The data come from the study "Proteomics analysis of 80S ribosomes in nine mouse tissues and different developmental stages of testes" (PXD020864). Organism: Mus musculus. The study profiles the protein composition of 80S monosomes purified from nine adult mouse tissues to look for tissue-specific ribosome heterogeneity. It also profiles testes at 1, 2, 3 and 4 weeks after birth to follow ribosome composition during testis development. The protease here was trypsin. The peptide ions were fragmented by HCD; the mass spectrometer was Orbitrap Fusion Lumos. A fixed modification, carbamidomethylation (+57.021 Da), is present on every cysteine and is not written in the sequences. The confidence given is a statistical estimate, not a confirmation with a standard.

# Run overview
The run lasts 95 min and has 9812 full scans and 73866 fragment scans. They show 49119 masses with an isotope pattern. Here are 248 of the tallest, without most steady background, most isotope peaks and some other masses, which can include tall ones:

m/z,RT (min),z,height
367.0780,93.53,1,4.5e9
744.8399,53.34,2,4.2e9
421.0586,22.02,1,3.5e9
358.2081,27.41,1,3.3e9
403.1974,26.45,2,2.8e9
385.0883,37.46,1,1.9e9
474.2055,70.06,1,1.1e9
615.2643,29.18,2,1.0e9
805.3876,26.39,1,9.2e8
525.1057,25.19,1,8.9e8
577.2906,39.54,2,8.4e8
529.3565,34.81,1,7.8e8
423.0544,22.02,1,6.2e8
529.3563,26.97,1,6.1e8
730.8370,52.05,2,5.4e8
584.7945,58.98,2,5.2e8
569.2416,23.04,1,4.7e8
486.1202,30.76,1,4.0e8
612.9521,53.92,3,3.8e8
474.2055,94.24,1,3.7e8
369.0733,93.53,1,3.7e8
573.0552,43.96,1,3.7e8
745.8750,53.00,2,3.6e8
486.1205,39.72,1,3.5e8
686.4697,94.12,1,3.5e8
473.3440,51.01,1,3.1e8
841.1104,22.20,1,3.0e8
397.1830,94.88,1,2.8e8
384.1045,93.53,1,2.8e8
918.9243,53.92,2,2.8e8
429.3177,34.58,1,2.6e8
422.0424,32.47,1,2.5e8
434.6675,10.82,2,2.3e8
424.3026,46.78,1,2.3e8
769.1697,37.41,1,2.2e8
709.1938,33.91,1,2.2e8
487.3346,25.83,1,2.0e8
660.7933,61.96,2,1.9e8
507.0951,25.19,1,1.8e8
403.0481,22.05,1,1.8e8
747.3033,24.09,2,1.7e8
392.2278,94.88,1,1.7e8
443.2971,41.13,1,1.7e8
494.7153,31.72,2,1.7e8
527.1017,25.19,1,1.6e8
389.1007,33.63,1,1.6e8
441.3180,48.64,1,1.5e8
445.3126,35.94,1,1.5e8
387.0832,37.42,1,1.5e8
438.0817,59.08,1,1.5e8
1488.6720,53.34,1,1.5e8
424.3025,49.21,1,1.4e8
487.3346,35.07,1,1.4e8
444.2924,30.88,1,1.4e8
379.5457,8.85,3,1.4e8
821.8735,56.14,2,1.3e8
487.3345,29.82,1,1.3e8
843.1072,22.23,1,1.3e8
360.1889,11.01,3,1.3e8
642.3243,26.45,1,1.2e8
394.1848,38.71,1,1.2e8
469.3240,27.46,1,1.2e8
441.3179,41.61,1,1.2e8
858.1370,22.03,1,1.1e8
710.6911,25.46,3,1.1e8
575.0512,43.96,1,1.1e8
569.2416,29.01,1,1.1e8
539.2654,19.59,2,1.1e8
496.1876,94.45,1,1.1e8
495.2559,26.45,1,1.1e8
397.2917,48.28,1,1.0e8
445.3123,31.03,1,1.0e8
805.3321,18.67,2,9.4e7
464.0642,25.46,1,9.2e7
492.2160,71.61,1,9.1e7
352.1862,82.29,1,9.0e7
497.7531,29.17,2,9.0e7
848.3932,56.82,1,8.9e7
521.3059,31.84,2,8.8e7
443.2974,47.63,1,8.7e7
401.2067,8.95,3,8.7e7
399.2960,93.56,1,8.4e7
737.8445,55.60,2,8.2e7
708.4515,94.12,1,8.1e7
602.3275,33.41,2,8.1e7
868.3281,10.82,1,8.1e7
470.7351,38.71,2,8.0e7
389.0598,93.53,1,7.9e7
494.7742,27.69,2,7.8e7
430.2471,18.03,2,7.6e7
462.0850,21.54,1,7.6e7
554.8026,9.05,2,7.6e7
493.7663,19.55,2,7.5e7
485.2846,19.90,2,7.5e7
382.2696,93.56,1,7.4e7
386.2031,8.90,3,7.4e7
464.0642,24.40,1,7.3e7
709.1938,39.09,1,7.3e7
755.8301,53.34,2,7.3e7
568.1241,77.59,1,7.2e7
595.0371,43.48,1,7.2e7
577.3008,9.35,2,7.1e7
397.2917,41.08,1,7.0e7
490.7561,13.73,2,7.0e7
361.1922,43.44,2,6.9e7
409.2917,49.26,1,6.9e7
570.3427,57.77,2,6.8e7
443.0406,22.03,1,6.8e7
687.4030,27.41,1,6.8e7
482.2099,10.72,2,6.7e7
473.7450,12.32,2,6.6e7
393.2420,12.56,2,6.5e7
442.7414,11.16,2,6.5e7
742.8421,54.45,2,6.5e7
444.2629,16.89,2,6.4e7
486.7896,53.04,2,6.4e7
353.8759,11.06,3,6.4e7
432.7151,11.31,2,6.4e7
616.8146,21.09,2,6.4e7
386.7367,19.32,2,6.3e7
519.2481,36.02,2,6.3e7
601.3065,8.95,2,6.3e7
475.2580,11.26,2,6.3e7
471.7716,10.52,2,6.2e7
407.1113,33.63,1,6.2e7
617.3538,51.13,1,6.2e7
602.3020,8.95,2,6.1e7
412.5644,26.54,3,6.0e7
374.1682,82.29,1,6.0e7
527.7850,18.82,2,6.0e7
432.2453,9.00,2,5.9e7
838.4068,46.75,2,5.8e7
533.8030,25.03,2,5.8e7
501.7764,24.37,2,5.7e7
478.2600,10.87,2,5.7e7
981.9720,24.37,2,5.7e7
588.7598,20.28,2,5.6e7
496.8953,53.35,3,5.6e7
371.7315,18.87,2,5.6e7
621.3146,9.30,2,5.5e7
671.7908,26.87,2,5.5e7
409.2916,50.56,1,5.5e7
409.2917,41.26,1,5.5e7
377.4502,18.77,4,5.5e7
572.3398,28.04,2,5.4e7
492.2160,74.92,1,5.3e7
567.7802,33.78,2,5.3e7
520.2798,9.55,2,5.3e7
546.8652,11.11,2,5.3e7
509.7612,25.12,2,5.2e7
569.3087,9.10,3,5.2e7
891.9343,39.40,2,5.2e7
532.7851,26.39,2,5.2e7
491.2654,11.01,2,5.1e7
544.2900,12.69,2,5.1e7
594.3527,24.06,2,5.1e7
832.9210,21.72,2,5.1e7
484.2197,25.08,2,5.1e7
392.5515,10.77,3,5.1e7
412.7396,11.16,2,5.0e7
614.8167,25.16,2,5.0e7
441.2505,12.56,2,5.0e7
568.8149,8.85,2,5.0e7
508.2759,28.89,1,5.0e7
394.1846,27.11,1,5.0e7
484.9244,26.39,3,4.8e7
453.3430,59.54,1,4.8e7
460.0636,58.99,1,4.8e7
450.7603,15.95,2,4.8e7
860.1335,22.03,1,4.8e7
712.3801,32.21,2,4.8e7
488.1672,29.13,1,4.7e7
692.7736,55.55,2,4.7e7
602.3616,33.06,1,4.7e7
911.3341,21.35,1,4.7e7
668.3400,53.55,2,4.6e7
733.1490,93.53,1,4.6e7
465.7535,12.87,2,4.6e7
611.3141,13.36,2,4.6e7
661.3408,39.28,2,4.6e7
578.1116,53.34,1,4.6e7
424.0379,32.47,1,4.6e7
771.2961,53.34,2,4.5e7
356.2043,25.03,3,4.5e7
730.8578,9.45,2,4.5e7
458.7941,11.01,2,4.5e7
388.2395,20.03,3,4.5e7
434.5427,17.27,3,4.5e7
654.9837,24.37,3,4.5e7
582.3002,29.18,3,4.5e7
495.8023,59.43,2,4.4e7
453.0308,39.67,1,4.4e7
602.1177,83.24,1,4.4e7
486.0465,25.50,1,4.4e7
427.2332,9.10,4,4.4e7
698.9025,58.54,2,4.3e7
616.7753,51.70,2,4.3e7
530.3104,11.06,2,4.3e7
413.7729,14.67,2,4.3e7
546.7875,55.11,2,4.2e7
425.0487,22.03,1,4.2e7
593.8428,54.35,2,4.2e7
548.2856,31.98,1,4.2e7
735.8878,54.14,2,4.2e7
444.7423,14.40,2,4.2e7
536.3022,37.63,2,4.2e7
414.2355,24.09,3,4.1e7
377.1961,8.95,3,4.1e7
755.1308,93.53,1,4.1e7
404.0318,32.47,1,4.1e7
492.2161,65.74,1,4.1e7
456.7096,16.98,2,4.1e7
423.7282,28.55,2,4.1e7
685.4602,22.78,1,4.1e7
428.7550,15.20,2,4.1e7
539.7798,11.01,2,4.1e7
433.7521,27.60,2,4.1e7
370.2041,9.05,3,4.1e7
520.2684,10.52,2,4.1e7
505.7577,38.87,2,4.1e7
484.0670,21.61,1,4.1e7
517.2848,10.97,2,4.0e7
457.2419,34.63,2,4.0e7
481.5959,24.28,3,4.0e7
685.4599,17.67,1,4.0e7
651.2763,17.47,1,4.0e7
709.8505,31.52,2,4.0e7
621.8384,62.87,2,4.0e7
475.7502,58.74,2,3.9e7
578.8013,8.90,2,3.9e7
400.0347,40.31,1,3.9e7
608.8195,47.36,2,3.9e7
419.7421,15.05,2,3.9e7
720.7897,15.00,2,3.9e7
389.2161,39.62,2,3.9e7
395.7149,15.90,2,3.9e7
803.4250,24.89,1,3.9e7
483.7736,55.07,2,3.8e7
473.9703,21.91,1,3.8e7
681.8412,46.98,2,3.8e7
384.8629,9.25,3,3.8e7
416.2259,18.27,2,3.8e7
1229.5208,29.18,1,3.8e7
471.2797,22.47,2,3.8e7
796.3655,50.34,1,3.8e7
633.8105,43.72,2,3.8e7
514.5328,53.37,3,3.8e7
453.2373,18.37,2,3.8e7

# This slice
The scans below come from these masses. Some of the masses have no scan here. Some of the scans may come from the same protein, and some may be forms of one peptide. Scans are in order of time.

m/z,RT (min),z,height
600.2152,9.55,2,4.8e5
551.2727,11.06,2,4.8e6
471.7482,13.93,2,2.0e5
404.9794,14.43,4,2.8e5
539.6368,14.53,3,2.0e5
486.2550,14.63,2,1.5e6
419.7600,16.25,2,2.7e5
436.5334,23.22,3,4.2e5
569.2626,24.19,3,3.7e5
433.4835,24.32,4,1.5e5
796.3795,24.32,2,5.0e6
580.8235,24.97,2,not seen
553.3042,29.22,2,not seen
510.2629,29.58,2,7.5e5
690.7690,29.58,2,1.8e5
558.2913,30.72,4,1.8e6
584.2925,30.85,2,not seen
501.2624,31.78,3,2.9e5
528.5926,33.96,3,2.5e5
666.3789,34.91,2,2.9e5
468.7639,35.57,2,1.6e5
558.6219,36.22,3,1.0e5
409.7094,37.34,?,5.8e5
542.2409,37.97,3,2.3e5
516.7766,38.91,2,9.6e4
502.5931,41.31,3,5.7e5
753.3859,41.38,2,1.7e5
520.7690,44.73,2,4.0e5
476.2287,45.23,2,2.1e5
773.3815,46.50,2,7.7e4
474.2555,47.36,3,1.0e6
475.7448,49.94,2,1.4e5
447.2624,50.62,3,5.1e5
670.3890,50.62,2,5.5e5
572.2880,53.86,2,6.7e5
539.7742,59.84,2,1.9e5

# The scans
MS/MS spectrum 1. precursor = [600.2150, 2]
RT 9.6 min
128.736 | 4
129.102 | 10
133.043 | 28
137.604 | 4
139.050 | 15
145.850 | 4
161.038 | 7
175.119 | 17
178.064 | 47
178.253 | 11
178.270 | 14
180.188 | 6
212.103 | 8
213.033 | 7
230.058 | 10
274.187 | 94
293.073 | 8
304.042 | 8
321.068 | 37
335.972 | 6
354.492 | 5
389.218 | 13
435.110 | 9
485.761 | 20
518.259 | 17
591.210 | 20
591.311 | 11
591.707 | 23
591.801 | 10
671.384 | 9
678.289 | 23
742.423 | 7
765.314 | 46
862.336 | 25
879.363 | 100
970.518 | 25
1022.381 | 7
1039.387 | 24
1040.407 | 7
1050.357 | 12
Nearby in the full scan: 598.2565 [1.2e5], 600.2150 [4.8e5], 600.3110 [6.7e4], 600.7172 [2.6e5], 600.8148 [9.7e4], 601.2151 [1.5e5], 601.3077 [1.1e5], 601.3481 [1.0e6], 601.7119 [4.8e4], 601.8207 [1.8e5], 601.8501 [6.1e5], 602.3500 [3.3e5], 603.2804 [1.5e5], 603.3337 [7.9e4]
Leading candidate: CCNSCEDVR
Assignment confidence: 0.99
Interpreted peaks:
- y7, 879.363
- y2, 274.187
- y6, 765.314
- b2, 321.068
- a1, 133.043
- y7-NH3, 862.336
- y8, 1039.387
- parent-NH3²⁺, 591.707
- y5, 678.289
- parent-H2O²⁺, 591.210
- y4, 518.259
- y1, 175.119
- y3, 389.218
- b3, 435.110
- a2, 293.073
- y8-NH3, 1022.381

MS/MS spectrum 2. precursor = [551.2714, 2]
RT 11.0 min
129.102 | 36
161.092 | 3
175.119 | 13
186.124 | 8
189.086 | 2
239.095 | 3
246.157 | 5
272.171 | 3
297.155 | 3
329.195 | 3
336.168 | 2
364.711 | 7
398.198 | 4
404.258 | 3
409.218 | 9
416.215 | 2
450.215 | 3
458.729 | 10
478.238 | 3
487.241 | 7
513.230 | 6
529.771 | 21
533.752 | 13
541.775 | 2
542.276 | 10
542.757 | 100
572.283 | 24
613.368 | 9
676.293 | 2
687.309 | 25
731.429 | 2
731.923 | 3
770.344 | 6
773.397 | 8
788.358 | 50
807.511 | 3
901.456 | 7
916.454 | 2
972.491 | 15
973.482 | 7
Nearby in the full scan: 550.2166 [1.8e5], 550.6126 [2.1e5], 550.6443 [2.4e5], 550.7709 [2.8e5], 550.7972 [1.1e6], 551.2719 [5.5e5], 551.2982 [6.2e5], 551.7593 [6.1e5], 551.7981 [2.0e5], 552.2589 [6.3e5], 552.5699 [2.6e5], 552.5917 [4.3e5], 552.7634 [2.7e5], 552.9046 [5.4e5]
Leading candidate: no reliable match

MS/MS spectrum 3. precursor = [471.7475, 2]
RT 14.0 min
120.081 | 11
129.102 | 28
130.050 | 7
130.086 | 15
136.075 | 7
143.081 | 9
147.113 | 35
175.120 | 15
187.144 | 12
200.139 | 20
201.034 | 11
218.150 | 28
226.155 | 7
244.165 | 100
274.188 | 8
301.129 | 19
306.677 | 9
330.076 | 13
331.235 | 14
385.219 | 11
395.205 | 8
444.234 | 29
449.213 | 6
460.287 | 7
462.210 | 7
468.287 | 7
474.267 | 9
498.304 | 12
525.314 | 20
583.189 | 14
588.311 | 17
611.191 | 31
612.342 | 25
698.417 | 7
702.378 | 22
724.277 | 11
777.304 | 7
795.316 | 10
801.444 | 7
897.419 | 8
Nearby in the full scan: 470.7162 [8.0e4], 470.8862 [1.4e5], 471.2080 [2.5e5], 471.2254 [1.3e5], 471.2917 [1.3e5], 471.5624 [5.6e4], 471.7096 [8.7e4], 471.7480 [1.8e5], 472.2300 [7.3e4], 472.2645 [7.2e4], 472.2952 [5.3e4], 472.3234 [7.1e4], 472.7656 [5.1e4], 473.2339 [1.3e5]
Leading candidate: EDSLLTHK
Assignment confidence: 0.90
Interpreted peaks:
- y1, 147.113
- y1-H2O, 129.102
- y1-NH3, 130.086
- y4, 498.304
- y3, 385.219
- y6, 698.417

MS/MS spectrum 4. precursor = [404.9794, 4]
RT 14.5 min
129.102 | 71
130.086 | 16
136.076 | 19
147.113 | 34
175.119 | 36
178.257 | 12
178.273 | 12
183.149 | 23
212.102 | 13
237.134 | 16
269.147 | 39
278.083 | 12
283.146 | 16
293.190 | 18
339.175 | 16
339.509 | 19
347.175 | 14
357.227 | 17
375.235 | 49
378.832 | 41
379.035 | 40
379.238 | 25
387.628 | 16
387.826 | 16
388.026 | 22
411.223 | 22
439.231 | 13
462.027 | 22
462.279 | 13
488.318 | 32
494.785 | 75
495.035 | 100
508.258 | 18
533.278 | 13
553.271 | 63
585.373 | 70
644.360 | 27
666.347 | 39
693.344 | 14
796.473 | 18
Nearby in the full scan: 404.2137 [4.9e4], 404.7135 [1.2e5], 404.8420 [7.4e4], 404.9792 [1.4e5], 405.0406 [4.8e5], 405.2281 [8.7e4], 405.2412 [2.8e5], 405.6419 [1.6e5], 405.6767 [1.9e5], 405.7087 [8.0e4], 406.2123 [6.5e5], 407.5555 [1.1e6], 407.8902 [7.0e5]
Leading candidate: HRDGVAGKPNPLLSR
Assignment confidence: 0.99
Interpreted peaks:
- y5, 585.373
- y3, 375.235
- y1, 175.119
- y4, 488.318
- b8²⁺, 411.223
- b10-NH3²⁺, 508.258
- y7, 796.473
- y5²⁺, 293.190
- y3-H2O, 357.227
- b5²⁺, 283.146
- b7, 693.344
- b7²⁺, 347.175

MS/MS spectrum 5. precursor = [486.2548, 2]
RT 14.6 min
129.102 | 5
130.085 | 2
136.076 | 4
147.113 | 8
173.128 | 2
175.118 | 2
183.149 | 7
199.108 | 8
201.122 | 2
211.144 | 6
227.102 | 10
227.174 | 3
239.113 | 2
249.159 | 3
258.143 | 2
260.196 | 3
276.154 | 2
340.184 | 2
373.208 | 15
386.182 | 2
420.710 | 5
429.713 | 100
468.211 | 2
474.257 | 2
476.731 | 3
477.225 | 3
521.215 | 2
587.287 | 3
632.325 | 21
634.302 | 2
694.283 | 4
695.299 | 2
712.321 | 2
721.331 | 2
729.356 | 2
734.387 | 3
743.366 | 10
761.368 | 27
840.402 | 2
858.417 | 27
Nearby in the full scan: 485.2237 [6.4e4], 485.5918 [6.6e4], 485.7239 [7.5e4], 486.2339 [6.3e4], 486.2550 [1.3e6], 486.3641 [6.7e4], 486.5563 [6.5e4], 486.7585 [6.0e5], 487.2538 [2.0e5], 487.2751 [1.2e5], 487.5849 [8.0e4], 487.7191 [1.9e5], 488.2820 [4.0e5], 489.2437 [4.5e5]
Leading candidate: LPEGTTPEK
Assignment confidence: 0.99
Interpreted peaks:
- y8²⁺, 429.713
- y8, 858.417
- y7, 761.368
- y6, 632.325
- y3, 373.208
- internal PE, 227.102
- y1, 147.113
- internal TP, 199.108
- a2, 183.149
- b2, 211.144
- y1-H2O, 129.102
- y8-H2O²⁺, 420.710
- y2-H2O, 258.143
- y8-H2O, 840.402
- y4, 474.257
- y1-NH3, 130.085
- y2, 276.154
- b3, 340.184

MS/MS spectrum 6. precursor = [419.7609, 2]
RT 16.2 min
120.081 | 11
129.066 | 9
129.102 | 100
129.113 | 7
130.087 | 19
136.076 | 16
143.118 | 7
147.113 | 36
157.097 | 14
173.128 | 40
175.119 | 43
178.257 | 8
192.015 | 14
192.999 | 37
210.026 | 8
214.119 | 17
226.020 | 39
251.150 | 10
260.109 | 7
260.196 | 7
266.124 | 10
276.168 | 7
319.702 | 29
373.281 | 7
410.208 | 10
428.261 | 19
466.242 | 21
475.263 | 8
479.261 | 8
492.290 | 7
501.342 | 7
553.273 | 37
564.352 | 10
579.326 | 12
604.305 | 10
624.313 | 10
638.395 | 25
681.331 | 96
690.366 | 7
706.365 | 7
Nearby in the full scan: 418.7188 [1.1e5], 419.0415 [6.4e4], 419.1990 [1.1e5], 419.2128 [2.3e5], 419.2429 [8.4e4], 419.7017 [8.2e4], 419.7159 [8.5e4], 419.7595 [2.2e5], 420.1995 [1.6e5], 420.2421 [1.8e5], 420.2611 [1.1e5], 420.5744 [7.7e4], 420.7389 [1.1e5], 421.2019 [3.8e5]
Leading candidate: SLHQLLK
Assignment confidence: 0.99
Interpreted peaks:
- y1-H2O, 129.102
- a2, 173.128
- y1, 147.113
- y5²⁺, 319.702
- y5, 638.395
- b4, 466.242
- y1-NH3, 130.087
- b5, 579.326
- y2, 260.196
- internal LHQL, 492.290
- y4, 501.342
- y3, 373.281

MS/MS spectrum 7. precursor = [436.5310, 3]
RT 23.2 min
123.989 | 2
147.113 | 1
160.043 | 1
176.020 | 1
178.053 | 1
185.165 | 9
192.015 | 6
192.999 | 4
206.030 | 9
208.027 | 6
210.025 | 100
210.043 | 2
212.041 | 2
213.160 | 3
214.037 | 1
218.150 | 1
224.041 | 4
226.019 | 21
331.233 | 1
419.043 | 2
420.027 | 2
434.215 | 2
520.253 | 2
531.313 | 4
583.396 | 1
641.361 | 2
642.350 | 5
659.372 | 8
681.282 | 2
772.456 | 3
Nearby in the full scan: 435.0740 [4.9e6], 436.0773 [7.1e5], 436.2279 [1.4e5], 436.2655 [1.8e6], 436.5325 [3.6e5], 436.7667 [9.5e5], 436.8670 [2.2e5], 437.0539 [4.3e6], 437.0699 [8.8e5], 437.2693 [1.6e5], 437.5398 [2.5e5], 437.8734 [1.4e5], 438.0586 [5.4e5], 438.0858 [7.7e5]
Leading candidate: TFHCEICNVK
Assignment confidence: 0.60
Interpreted peaks:
- y4, 520.253
- y1, 147.113
Likely also present: VLQAELAK, charge 2, m/z 436.27; its peaks: b2 213.160, y2 218.150, y3 331.233, y5 531.313, y6 659.372, y7 772.456

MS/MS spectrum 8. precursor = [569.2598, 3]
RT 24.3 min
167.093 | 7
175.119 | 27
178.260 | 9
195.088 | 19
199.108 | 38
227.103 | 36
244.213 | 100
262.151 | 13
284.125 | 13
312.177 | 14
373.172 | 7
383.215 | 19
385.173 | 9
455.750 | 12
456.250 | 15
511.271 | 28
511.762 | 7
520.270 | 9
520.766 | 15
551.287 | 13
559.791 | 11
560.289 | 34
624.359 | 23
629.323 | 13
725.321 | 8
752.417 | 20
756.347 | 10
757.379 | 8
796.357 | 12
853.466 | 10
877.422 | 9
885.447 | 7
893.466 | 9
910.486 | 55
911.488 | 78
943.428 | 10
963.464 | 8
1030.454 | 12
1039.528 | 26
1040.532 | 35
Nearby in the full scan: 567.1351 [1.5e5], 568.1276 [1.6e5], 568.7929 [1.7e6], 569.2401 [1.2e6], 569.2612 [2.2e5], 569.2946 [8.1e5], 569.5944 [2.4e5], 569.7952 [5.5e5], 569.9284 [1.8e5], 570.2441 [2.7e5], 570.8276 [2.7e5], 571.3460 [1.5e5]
Leading candidate: GHSASVHSFAFSNDSR
Assignment confidence: 0.90
Interpreted peaks:
- y1, 175.119
- b2, 195.088
- y2, 262.151
- y7, 796.357
- y9, 1030.454
- y8, 943.428
- y14²⁺, 756.347
- y6, 725.321
- b8-H2O²⁺, 373.172
- a2, 167.093

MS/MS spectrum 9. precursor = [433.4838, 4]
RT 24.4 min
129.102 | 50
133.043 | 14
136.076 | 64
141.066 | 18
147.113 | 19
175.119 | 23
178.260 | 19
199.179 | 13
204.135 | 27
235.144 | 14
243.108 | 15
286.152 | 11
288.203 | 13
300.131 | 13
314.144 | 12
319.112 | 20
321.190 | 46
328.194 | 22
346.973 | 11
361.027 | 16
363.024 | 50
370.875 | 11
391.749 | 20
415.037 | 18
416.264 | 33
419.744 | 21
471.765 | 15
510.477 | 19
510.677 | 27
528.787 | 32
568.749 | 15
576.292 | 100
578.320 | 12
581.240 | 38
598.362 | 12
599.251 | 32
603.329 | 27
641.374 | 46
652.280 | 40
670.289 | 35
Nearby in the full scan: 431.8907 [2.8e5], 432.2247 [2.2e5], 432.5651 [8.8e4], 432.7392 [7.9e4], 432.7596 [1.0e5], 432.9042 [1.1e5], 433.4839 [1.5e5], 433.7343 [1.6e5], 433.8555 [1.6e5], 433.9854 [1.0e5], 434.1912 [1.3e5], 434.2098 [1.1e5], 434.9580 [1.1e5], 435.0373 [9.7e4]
Leading candidate: TKRPVISCNVCQIR
Assignment confidence: 0.99
Interpreted peaks:
- y4, 576.292
- y3, 416.264
- b9²⁺, 528.787
- y1, 175.119
- b7²⁺, 391.749
- b8²⁺, 471.765
- C(cam) immonium, 133.043
- y2, 288.203
- b10²⁺, 578.320

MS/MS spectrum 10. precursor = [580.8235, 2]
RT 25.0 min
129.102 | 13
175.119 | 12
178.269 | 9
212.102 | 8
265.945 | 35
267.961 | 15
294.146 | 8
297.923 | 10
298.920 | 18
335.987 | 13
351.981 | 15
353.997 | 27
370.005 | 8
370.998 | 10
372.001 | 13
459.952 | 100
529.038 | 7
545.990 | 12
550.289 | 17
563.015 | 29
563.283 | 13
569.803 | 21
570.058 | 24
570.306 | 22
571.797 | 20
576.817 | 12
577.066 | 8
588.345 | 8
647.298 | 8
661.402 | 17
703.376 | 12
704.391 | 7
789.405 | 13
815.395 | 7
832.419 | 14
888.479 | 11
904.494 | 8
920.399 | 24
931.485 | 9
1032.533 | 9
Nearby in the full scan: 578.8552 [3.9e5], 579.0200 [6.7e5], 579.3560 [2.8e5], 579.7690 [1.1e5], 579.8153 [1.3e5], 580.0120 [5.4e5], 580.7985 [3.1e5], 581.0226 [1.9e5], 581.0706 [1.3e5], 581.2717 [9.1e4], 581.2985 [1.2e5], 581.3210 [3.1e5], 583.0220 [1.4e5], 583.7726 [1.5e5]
Leading candidate: KQQDPYLLR
Assignment confidence: 0.90
Interpreted peaks:
- y5, 661.402
- y1, 175.119
- y8, 1032.533
- y7, 904.494

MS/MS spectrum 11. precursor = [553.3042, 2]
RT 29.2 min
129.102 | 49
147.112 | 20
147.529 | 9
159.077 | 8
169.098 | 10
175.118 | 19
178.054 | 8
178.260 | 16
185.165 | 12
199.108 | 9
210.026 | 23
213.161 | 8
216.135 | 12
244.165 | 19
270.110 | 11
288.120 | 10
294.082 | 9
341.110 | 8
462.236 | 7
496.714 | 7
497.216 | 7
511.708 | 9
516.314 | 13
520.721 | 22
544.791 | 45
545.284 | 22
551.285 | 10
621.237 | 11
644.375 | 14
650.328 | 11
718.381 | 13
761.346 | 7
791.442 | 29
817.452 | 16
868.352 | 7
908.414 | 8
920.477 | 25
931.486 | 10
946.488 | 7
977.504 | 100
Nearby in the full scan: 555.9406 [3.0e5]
Leading candidate: KGEFQEVLR
Assignment confidence: 0.99
Interpreted peaks:
- y8, 977.504
- parent-NH3²⁺, 544.791
- y6, 791.442
- y7, 920.477
- y1, 175.118
- y5, 644.375
- y4, 516.314
- internal VL-CO, 185.165
- b2-NH3, 169.098
- b8, 931.486
- internal VL, 213.161
- b4, 462.236

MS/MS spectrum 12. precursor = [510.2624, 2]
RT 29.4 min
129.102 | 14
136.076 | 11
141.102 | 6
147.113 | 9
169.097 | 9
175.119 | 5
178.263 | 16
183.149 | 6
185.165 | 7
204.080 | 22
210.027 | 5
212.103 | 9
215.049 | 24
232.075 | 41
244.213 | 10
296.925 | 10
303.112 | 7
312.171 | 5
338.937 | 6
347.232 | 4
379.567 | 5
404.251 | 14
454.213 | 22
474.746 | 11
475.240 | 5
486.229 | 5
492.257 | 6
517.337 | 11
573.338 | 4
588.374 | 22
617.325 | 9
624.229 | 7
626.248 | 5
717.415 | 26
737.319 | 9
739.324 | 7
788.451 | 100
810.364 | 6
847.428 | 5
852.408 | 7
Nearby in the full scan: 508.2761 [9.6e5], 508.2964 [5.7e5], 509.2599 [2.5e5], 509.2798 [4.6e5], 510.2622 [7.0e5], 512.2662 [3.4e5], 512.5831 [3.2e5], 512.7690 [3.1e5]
Leading candidate: ACAEALGSLK
Assignment confidence: 0.99
Interpreted peaks:
- y8, 788.451
- b2, 232.075
- y7, 717.415
- y6, 588.374
- a2, 204.080
- y4, 404.251
- y1-H2O, 129.102
- y5, 517.337
- y9²⁺, 474.746
- y1, 147.113
- b3, 303.112
- y3, 347.232

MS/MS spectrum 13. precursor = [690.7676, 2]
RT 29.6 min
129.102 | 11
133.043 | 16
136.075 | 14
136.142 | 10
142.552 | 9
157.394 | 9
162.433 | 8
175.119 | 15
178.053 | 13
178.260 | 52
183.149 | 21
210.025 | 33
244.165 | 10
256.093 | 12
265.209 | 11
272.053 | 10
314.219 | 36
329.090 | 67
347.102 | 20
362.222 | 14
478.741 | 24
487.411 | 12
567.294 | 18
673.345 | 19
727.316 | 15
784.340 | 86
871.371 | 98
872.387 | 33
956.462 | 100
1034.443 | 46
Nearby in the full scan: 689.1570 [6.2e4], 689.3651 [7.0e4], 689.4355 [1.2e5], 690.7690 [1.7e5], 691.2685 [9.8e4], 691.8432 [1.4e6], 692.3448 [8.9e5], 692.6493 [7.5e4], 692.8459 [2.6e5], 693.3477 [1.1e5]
Leading candidate: EGCYSGCSSAFR
Assignment confidence: 0.99
Interpreted peaks:
- y8, 871.371
- y7, 784.340
- b3-H2O, 329.090
- y9, 1034.443
- b3, 347.102
- C(cam) immonium, 133.043
- y6, 727.316
- y1, 175.119
- Y immonium, 136.075

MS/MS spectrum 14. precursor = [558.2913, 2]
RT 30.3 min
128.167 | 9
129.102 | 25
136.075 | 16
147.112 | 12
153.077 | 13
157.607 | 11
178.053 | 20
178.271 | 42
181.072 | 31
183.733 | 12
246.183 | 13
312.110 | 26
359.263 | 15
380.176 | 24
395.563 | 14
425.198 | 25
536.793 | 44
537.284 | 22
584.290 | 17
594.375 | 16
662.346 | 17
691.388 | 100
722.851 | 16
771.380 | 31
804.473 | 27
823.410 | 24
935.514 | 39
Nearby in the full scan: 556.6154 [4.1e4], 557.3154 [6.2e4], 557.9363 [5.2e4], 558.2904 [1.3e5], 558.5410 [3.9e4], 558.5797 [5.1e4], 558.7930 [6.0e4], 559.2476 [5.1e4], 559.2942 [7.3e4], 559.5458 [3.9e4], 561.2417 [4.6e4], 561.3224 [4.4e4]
Leading candidate: [Carbamyl]-HMLPSGFRK
Assignment confidence: 0.85
Interpreted peaks:
- y6, 691.388
- y8, 935.514
- b1, 181.072
- y7, 804.473
- b2, 312.110
- b3, 425.198
- y1-H2O, 129.102
- a1, 153.077
- y1, 147.112

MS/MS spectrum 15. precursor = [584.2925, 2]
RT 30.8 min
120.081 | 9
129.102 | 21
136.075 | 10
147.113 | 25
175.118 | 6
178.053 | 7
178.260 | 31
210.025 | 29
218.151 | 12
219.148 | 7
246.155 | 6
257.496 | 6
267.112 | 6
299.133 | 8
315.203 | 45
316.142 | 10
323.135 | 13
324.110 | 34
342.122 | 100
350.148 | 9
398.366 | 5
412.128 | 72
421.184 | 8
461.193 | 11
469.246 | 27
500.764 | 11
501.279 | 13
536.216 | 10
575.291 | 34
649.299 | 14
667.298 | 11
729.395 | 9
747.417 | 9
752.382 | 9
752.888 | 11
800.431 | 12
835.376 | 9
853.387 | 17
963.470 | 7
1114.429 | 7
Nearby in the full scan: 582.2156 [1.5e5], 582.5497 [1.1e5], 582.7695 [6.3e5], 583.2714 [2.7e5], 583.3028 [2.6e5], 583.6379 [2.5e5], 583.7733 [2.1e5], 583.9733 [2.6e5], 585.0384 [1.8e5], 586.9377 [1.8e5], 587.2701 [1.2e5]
Leading candidate: ETHADLWPAK
Assignment confidence: 0.99
Interpreted peaks:
- y3, 315.203
- parent-H2O²⁺, 575.291
- y8²⁺, 469.246
- y1, 147.113
- y1-H2O, 129.102
- b7, 853.387
- b6-H2O, 649.299
- y4, 501.279
- y7, 800.431
- y2, 218.151
- b6, 667.298
- b5-H2O, 536.216
- b3-H2O, 350.148
- y6, 729.395
- b7-H2O, 835.376
- b4-H2O, 421.184

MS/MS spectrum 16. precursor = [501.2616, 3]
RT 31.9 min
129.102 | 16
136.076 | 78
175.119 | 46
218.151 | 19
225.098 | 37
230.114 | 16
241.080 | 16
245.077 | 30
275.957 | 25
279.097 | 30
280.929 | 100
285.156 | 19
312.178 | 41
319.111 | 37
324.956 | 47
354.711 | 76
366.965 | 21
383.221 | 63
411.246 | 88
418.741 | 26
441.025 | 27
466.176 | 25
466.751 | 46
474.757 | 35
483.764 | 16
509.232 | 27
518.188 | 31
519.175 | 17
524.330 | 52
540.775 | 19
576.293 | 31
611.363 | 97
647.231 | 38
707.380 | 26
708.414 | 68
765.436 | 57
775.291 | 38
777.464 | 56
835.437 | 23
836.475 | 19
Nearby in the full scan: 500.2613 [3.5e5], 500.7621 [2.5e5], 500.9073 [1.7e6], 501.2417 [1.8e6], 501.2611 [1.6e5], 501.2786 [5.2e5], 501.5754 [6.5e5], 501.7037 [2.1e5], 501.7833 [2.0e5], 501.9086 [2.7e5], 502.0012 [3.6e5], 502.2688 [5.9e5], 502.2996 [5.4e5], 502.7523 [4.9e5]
Leading candidate: RPVISCNVCQIR
Assignment confidence: 0.60
Interpreted peaks:
- y1, 175.119
- y4, 576.293
Likely also present: QEYDEAGPSIVHR, charge 3, m/z 500.91; its peaks: y2 312.178, y3 411.246, y4 524.330, y5 611.363, y6 708.414, y7 765.436, y8 836.475

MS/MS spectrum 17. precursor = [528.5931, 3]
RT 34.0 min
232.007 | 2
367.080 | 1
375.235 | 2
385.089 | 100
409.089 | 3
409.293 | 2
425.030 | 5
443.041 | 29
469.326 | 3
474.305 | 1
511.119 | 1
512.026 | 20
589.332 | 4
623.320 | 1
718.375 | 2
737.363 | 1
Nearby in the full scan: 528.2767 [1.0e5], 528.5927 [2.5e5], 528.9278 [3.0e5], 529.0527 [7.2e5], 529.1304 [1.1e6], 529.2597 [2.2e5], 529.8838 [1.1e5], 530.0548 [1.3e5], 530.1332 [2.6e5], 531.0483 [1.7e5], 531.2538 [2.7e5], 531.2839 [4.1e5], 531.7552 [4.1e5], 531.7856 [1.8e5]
Leading candidate: VHSEGLNEEDVISR
Assignment confidence: 0.90
Interpreted peaks:
- y5, 589.332
- y3, 375.235
- y6, 718.375
- y4, 474.305
- b6, 623.320
- b7, 737.363

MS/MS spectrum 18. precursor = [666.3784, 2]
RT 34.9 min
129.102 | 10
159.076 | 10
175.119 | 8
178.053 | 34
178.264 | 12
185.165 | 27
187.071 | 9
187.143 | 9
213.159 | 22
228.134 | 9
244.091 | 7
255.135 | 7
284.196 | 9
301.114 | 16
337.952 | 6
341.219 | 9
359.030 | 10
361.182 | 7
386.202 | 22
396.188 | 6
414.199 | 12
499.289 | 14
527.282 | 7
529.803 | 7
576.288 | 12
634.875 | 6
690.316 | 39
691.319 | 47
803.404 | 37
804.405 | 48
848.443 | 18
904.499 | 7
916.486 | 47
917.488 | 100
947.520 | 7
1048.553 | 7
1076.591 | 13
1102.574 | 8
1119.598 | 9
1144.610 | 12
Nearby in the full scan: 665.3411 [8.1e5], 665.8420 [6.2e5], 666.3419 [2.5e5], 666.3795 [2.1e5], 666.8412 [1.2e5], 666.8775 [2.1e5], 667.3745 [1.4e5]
Leading candidate: VLATVTK[Carbamyl]TVGGDK
Assignment confidence: 0.35
Interpreted peaks:
- a2, 185.165
- b2, 213.159
- y8, 848.443
- y1-H2O, 129.102
- y11, 1119.598
- b3, 284.196
- y11-NH3, 1102.574
- y10, 1048.553
- y9, 947.520

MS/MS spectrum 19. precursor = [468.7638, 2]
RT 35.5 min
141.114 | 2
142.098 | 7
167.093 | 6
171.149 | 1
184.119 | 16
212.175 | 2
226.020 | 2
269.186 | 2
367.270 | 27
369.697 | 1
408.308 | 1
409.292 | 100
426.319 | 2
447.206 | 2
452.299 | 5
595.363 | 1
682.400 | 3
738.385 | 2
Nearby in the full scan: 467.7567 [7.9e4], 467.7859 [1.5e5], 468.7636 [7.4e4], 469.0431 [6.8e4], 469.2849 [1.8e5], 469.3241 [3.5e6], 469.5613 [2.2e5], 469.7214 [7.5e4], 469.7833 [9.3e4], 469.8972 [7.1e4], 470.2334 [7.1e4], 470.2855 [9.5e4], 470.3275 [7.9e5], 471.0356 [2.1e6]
Leading candidate: VVPTVYMK
Assignment confidence: 0.60
Interpreted peaks:
- y6, 738.385
- a2, 171.149
- y6²⁺, 369.697

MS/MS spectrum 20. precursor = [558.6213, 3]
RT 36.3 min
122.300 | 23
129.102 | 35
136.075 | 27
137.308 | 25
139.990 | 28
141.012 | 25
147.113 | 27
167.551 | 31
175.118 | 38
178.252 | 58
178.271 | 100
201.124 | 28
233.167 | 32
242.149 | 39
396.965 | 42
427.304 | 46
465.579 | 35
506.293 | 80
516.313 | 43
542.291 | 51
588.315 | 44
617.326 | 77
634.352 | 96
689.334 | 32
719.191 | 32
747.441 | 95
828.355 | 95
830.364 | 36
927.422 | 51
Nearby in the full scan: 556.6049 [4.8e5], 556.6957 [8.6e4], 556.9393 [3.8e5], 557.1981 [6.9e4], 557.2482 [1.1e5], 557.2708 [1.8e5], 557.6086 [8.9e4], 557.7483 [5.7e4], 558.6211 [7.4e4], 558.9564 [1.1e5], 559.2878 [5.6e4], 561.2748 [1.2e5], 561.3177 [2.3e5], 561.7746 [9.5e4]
Leading candidate: CPQIEEAVIQSGSKK
Assignment confidence: 0.90
Interpreted peaks:
- y6, 634.352
- b7, 828.355
- y7, 747.441
- y5, 506.293
- y6-NH3, 617.326
- b8, 927.422
- y11²⁺, 588.315
- internal QI, 242.149
- y1-H2O, 129.102
- y1, 147.113

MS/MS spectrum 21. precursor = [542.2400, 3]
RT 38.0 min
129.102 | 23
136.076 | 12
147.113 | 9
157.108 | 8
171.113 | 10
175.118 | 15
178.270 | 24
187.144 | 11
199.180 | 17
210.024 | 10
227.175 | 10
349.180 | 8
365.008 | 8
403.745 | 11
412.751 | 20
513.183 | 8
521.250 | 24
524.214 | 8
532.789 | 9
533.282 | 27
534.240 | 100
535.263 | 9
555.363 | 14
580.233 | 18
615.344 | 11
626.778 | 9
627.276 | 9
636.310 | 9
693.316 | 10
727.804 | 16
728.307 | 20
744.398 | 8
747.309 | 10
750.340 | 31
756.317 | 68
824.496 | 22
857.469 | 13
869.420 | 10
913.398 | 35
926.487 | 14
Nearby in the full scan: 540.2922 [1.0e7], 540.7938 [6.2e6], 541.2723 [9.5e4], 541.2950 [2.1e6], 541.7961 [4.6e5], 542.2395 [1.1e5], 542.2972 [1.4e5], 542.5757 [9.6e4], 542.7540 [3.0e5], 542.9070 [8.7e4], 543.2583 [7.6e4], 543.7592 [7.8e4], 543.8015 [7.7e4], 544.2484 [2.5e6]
Leading candidate: LGSDMDHLQSCYAK
Assignment confidence: 0.90
Interpreted peaks:
- y13²⁺, 756.317
- y1-H2O, 129.102
- y12²⁺ isotope, 728.307
- y12²⁺, 727.804
- Y immonium, 136.076
- y13-H2O²⁺, 747.309
- y7, 869.420
- b2, 171.113
- y10²⁺ isotope, 627.276
- y1, 147.113
- y10²⁺, 626.778
- y4-NH3, 524.214

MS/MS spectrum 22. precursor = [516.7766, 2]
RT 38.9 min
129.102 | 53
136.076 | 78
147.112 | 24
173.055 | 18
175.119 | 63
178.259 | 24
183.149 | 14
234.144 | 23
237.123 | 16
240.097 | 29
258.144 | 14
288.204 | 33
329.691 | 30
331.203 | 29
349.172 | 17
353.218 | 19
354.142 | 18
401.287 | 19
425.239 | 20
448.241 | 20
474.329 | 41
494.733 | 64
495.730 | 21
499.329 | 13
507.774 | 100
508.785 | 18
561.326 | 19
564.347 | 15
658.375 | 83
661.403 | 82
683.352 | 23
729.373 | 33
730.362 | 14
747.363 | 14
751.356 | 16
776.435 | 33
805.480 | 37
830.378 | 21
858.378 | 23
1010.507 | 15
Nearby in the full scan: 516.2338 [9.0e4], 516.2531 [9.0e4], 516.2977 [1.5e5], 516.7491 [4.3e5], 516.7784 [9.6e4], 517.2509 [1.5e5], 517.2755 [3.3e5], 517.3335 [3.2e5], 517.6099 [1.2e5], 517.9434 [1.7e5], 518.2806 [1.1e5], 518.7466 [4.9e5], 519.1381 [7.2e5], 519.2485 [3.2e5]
Leading candidate: QQDPYLLR
Assignment confidence: 0.99
Interpreted peaks:
- parent-H2O²⁺, 507.774
- y5, 661.403
- Y immonium, 136.076
- y1, 175.119
- y6, 776.435
- y2, 288.204
- y5²⁺, 331.203
- b2-NH3, 240.097
- y3, 401.287
- b3-H2O, 354.142
- y4, 564.347
Likely also present: TKPDSSIYPLVDSK, charge 3, m/z 517.28; its peaks: y1 147.112, y2 234.144, y3 349.172, y4 448.241, y5 561.326, y6 658.375, b7 729.373

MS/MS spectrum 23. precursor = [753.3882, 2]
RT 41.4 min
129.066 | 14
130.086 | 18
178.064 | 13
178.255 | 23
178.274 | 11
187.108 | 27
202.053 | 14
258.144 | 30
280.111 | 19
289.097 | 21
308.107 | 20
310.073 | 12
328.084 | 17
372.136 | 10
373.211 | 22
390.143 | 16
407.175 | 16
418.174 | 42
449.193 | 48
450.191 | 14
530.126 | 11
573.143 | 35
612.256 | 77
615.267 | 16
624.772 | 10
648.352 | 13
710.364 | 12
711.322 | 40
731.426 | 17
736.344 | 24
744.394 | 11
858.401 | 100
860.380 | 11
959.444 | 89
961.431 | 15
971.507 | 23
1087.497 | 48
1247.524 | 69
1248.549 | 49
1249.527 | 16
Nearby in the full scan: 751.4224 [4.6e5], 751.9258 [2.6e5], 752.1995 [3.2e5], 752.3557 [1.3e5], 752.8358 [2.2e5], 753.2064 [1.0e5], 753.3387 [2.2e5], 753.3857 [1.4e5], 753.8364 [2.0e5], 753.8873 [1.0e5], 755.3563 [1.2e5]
Leading candidate: CFVKLPEGTTPEK
Assignment confidence: 0.90
Interpreted peaks:
- y2-H2O, 258.144
- y9, 971.507
- y3, 373.211
- b2, 308.107
- a2, 280.111
- y1-NH3, 130.086
- b3, 407.175
- b5, 648.352

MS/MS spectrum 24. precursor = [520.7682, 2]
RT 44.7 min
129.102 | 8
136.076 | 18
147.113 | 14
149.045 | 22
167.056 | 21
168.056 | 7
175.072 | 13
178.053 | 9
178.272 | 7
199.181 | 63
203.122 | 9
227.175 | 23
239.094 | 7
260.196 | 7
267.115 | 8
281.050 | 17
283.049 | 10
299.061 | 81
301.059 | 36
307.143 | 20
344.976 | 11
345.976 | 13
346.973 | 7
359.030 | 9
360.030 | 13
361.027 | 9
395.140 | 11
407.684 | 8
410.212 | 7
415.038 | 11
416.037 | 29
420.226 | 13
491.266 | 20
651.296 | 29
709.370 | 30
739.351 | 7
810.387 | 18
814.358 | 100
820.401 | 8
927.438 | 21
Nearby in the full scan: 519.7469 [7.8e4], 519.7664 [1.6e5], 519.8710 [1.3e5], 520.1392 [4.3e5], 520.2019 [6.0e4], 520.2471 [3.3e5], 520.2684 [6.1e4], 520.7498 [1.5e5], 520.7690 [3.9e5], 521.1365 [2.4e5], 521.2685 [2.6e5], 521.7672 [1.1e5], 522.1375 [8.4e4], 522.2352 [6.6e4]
Leading candidate: LLYCALCK
Assignment confidence: 0.99
Interpreted peaks:
- y6, 814.358
- a2, 199.181
- y5, 651.296
- b2, 227.175
- y7, 927.438
- y2, 307.143
- y4, 491.266
- Y immonium, 136.076
- y1, 147.113
- y3, 420.226
- internal YCA, 395.140
- y1-H2O, 129.102
- y6²⁺, 407.684

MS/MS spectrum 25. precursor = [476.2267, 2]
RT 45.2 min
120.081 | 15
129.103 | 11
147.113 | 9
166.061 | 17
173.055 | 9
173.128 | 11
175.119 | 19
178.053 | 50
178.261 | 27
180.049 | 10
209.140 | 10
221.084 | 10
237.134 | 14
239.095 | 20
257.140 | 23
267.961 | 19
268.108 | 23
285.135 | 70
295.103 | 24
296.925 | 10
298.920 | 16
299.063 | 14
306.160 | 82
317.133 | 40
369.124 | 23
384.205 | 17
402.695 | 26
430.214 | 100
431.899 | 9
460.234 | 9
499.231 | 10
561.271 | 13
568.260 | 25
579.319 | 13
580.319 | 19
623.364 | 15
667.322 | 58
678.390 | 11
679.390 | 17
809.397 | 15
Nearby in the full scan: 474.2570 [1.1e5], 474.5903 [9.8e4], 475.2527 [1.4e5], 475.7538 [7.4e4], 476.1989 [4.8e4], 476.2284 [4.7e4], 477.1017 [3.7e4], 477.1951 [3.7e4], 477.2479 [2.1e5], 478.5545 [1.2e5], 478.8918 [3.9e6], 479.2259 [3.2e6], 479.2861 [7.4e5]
Leading candidate: FHVFDMR
Assignment confidence: 0.99
Interpreted peaks:
- y2, 306.160
- b2, 285.135
- y5, 667.322
- y6²⁺, 402.695
- y4, 568.260
- a2, 257.140
- y1, 175.119
- b3, 384.205
- F immonium, 120.081
- internal HVFD, 499.231

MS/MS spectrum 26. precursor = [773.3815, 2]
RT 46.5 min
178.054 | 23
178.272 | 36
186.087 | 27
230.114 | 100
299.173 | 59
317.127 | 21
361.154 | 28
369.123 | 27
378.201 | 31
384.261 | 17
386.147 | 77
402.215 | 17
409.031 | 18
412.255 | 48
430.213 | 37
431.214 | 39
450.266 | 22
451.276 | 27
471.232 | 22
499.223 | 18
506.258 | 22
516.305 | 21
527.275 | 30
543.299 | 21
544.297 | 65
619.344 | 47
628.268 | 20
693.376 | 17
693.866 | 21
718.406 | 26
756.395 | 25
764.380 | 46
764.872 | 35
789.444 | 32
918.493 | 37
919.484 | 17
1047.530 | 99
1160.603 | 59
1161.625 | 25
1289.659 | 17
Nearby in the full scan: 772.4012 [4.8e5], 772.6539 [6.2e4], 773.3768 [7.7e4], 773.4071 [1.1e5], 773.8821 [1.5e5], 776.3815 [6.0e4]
Relative to scan 20, the neutral mass is about 128.09 Da lighter. Moved by the same mass: scan 20's y5 to 378.201 (y4 here), y6 to 506.258 (y5 here), y7 to 619.344 (y6 here).
Leading candidate: CPQIEEAVIQSGSK
Assignment confidence: 0.99
Interpreted peaks:
- y10, 1047.530
- b3, 386.147
- y11, 1160.603
- internal AVIQ, 412.255
- y6, 619.344
- parent-H2O²⁺, 764.380
- y9, 918.493
- parent-NH3²⁺, 764.872
- y8, 789.444
- y4, 378.201
- b3-NH3, 369.123
- y7, 718.406
- y5, 506.258
- b5, 628.268
- y13²⁺, 693.376

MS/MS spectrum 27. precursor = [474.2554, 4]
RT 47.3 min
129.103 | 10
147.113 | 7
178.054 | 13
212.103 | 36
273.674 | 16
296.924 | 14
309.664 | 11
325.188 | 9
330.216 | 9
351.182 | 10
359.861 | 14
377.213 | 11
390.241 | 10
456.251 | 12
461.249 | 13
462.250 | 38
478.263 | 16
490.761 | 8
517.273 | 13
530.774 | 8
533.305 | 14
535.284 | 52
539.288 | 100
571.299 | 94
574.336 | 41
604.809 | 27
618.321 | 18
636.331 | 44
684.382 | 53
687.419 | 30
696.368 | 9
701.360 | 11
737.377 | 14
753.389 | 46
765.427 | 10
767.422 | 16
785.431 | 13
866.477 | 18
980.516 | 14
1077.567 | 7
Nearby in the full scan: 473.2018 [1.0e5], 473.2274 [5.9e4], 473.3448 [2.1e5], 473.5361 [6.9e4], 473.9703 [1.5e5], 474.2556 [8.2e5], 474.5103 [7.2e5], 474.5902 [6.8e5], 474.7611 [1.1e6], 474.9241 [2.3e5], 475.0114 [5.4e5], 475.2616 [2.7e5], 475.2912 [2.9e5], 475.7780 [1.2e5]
Leading candidate: no reliable match

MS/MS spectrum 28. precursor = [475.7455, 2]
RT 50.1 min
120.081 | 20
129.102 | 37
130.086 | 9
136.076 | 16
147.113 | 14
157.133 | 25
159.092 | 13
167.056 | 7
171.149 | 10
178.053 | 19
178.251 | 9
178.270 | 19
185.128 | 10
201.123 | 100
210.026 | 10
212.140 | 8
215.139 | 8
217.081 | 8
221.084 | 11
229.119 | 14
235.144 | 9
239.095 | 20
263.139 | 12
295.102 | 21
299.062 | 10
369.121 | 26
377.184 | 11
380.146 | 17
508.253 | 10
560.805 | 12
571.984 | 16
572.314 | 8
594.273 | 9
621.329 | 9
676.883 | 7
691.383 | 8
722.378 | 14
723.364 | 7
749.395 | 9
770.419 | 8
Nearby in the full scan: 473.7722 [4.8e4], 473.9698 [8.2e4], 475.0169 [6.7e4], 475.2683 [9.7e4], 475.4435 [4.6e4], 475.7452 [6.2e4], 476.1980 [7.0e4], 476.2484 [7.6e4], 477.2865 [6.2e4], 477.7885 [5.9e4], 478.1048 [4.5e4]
Leading candidate: no reliable match

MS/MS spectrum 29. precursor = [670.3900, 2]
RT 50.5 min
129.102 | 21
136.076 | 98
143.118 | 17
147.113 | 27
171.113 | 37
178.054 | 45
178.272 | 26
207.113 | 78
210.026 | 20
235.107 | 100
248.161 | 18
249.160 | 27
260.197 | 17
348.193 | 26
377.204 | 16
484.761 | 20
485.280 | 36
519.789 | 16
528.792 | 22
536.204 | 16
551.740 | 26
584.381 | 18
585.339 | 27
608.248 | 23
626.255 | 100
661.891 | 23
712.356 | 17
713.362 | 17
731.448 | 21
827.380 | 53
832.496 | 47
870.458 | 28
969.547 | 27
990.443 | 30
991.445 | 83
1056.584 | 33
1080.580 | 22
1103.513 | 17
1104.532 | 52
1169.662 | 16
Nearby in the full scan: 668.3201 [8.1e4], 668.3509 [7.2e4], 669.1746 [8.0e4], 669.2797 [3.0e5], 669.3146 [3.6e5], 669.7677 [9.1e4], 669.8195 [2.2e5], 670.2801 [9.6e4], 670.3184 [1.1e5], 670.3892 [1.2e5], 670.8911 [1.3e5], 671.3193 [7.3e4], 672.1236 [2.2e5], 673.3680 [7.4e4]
Leading candidate: AVLSHTFGGPLLK
Assignment confidence: 0.99
Interpreted peaks:
- y8, 832.496
- b2, 171.113
- y9²⁺, 485.280
- y10, 1056.584
- b9, 870.458
- y11²⁺, 585.339
- y1, 147.113
- y9, 969.547
- b11, 1080.580
- y10²⁺, 528.792
- y1-H2O, 129.102
- y7, 731.448
- y6, 584.381
- a2, 143.118
- y2, 260.197
- y11, 1169.662
- y10-H2O²⁺, 519.789
Likely also present: YALYDATYETK, charge 2, m/z 669.32; its peaks: b2 235.107, y2 248.161, b3 348.193, y3 377.204, y6 712.356, y7 827.380, y8 990.443

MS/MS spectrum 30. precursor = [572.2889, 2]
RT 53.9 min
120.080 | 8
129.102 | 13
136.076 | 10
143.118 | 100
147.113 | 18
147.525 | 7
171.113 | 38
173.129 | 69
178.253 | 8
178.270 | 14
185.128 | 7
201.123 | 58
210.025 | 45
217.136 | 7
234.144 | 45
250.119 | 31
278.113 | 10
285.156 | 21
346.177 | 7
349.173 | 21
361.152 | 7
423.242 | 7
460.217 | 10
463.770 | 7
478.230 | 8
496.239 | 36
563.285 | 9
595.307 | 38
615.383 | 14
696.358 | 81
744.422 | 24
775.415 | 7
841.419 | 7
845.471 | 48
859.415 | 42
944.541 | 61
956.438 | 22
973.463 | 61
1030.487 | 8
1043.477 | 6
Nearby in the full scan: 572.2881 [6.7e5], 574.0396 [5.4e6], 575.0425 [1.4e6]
Leading candidate: GLNYTVFDSK
Assignment confidence: 0.99
Interpreted peaks:
- a2, 143.118
- y6, 696.358
- y8, 973.463
- y2, 234.144
- y7, 859.415
- y5, 595.307
- b2, 171.113
- y4, 496.239
- internal NY-CO, 250.119
- y8-NH3, 956.438
- b3, 285.156
- y3, 349.173
- y1, 147.113
- y1-H2O, 129.102
- internal NY, 278.113
- Y immonium, 136.076
- parent-H2O²⁺, 563.285
- F immonium, 120.080
- y4-H2O, 478.230
- y7-H2O, 841.419
Likely also present: TVVTEAGNLLK, charge 2, m/z 572.83; its peaks: b2 201.123, y6 615.383, y7 744.422, y8 845.471, y9 944.541

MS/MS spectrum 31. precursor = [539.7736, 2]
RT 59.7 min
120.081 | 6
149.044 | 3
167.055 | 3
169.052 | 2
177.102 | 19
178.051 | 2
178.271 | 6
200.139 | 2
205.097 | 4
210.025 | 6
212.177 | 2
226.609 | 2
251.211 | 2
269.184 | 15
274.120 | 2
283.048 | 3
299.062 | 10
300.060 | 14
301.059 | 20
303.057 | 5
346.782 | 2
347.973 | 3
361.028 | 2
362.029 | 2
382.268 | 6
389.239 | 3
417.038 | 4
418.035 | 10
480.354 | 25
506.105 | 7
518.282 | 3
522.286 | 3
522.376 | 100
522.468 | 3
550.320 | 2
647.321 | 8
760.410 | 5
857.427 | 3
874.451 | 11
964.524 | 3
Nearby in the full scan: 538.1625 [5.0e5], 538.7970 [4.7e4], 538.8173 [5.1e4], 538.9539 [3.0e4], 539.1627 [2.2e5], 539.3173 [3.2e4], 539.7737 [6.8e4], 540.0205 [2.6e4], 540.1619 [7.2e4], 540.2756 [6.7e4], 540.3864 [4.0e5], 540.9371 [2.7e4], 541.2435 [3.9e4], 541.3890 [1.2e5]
Leading candidate: GFNLEELEK
Assignment confidence: 0.99
Interpreted peaks:
- a2, 177.102
- y7, 874.451
- y5, 647.321
- F immonium, 120.081
- y6, 760.410
- b2, 205.097
- y4, 518.282
- y7-NH3, 857.427
- y3, 389.239

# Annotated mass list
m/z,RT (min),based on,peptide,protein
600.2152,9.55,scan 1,CCNSCEDVR,Ergic3
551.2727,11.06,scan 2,unknown,-
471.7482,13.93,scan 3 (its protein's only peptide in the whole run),EDSLLTHK,Epb41l5 (rests on one peptide)
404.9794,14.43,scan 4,HRDGVAGKPNPLLSR,Znf385a
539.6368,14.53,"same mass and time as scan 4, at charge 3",HRDGVAGKPNPLLSR,Znf385a
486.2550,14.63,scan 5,LPEGTTPEK,Tf
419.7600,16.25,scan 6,SLHQLLK,Ssx2ip
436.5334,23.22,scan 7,TFHCEICNVK (uncertain),"Znf385a, if the peptide is right"
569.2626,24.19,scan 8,GHSASVHSFAFSNDSR,Tbl2
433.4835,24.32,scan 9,TKRPVISCNVCQIR,Znf385a
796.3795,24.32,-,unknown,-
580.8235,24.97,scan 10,KQQDPYLLR,Tbl2
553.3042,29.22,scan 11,KGEFQEVLR,Tbl2
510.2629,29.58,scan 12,ACAEALGSLK,Znrd2
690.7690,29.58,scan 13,EGCYSGCSSAFR,Ssx2ip
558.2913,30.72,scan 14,[Carbamyl]-HMLPSGFRK,Rpl32
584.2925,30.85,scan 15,ETHADLWPAK,Copb2
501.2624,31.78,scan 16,RPVISCNVCQIR (uncertain),"Znf385a, if the peptide is right"
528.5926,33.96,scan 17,VHSEGLNEEDVISR,Ssx2ip
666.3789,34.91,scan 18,VLATVTK[Carbamyl]TVGGDK (only a guess),"Rpl6, if the peptide is right"
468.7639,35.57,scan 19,VVPTVYMK (uncertain),"Ergic3, if the peptide is right"
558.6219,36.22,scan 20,CPQIEEAVIQSGSKK,Gnl3
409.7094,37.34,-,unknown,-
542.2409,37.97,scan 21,LGSDMDHLQSCYAK,Ssx2ip
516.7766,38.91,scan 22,QQDPYLLR,Tbl2
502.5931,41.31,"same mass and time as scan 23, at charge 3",CFVKLPEGTTPEK,Tf
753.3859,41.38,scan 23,CFVKLPEGTTPEK,Tf
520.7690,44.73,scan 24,LLYCALCK,Znf385a
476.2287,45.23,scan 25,FHVFDMR,Dnaaf10
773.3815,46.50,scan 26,CPQIEEAVIQSGSK,Gnl3
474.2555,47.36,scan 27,unknown,-
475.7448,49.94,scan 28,unknown,-
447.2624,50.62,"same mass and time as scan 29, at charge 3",AVLSHTFGGPLLK,Znf385a
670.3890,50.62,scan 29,AVLSHTFGGPLLK,Znf385a
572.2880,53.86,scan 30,GLNYTVFDSK,Dnaaf10
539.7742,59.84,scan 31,GFNLEELEK,Gnl3

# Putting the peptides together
- Scans 4, 9, 24 and 29: 4 peptides of Zinc finger protein 385A (Znf385a, Q8VD12). These scans cover residues 56-82, 200-207 and 285-299 of its 386 residues. Scans 7 and 16 may belong here too.
- Scans 5 and 23: 2 peptides of Serotransferrin (Tf, Q921I1). These scans cover residues 655-667 of its 697 residues.
- Scans 6, 13, 17 and 21: 4 peptides of Afadin- and alpha-actinin-binding protein (Ssx2ip, Q8VC66). These scans cover residues 127-140, 168-174, 364-377 and 594-605 of its 615 residues.
- Scans 8, 10, 11 and 22: 4 peptides of Transducin beta-like protein 2 (Tbl2, Q9R099). These scans cover residues 259-267, 273-288 and 310-318 of its 442 residues.
- Scans 20, 26 and 31: 3 peptides of Guanine nucleotide-binding protein-like 3 (Gnl3, Q8CI11). These scans cover residues 156-170 and 421-429 of its 538 residues.
- Scans 25 and 30: 2 peptides of Dynein axonemal assembly factor 10 (Dnaaf10, Q8BGF3). These scans cover residues 16-25 and 236-242 of its 357 residues.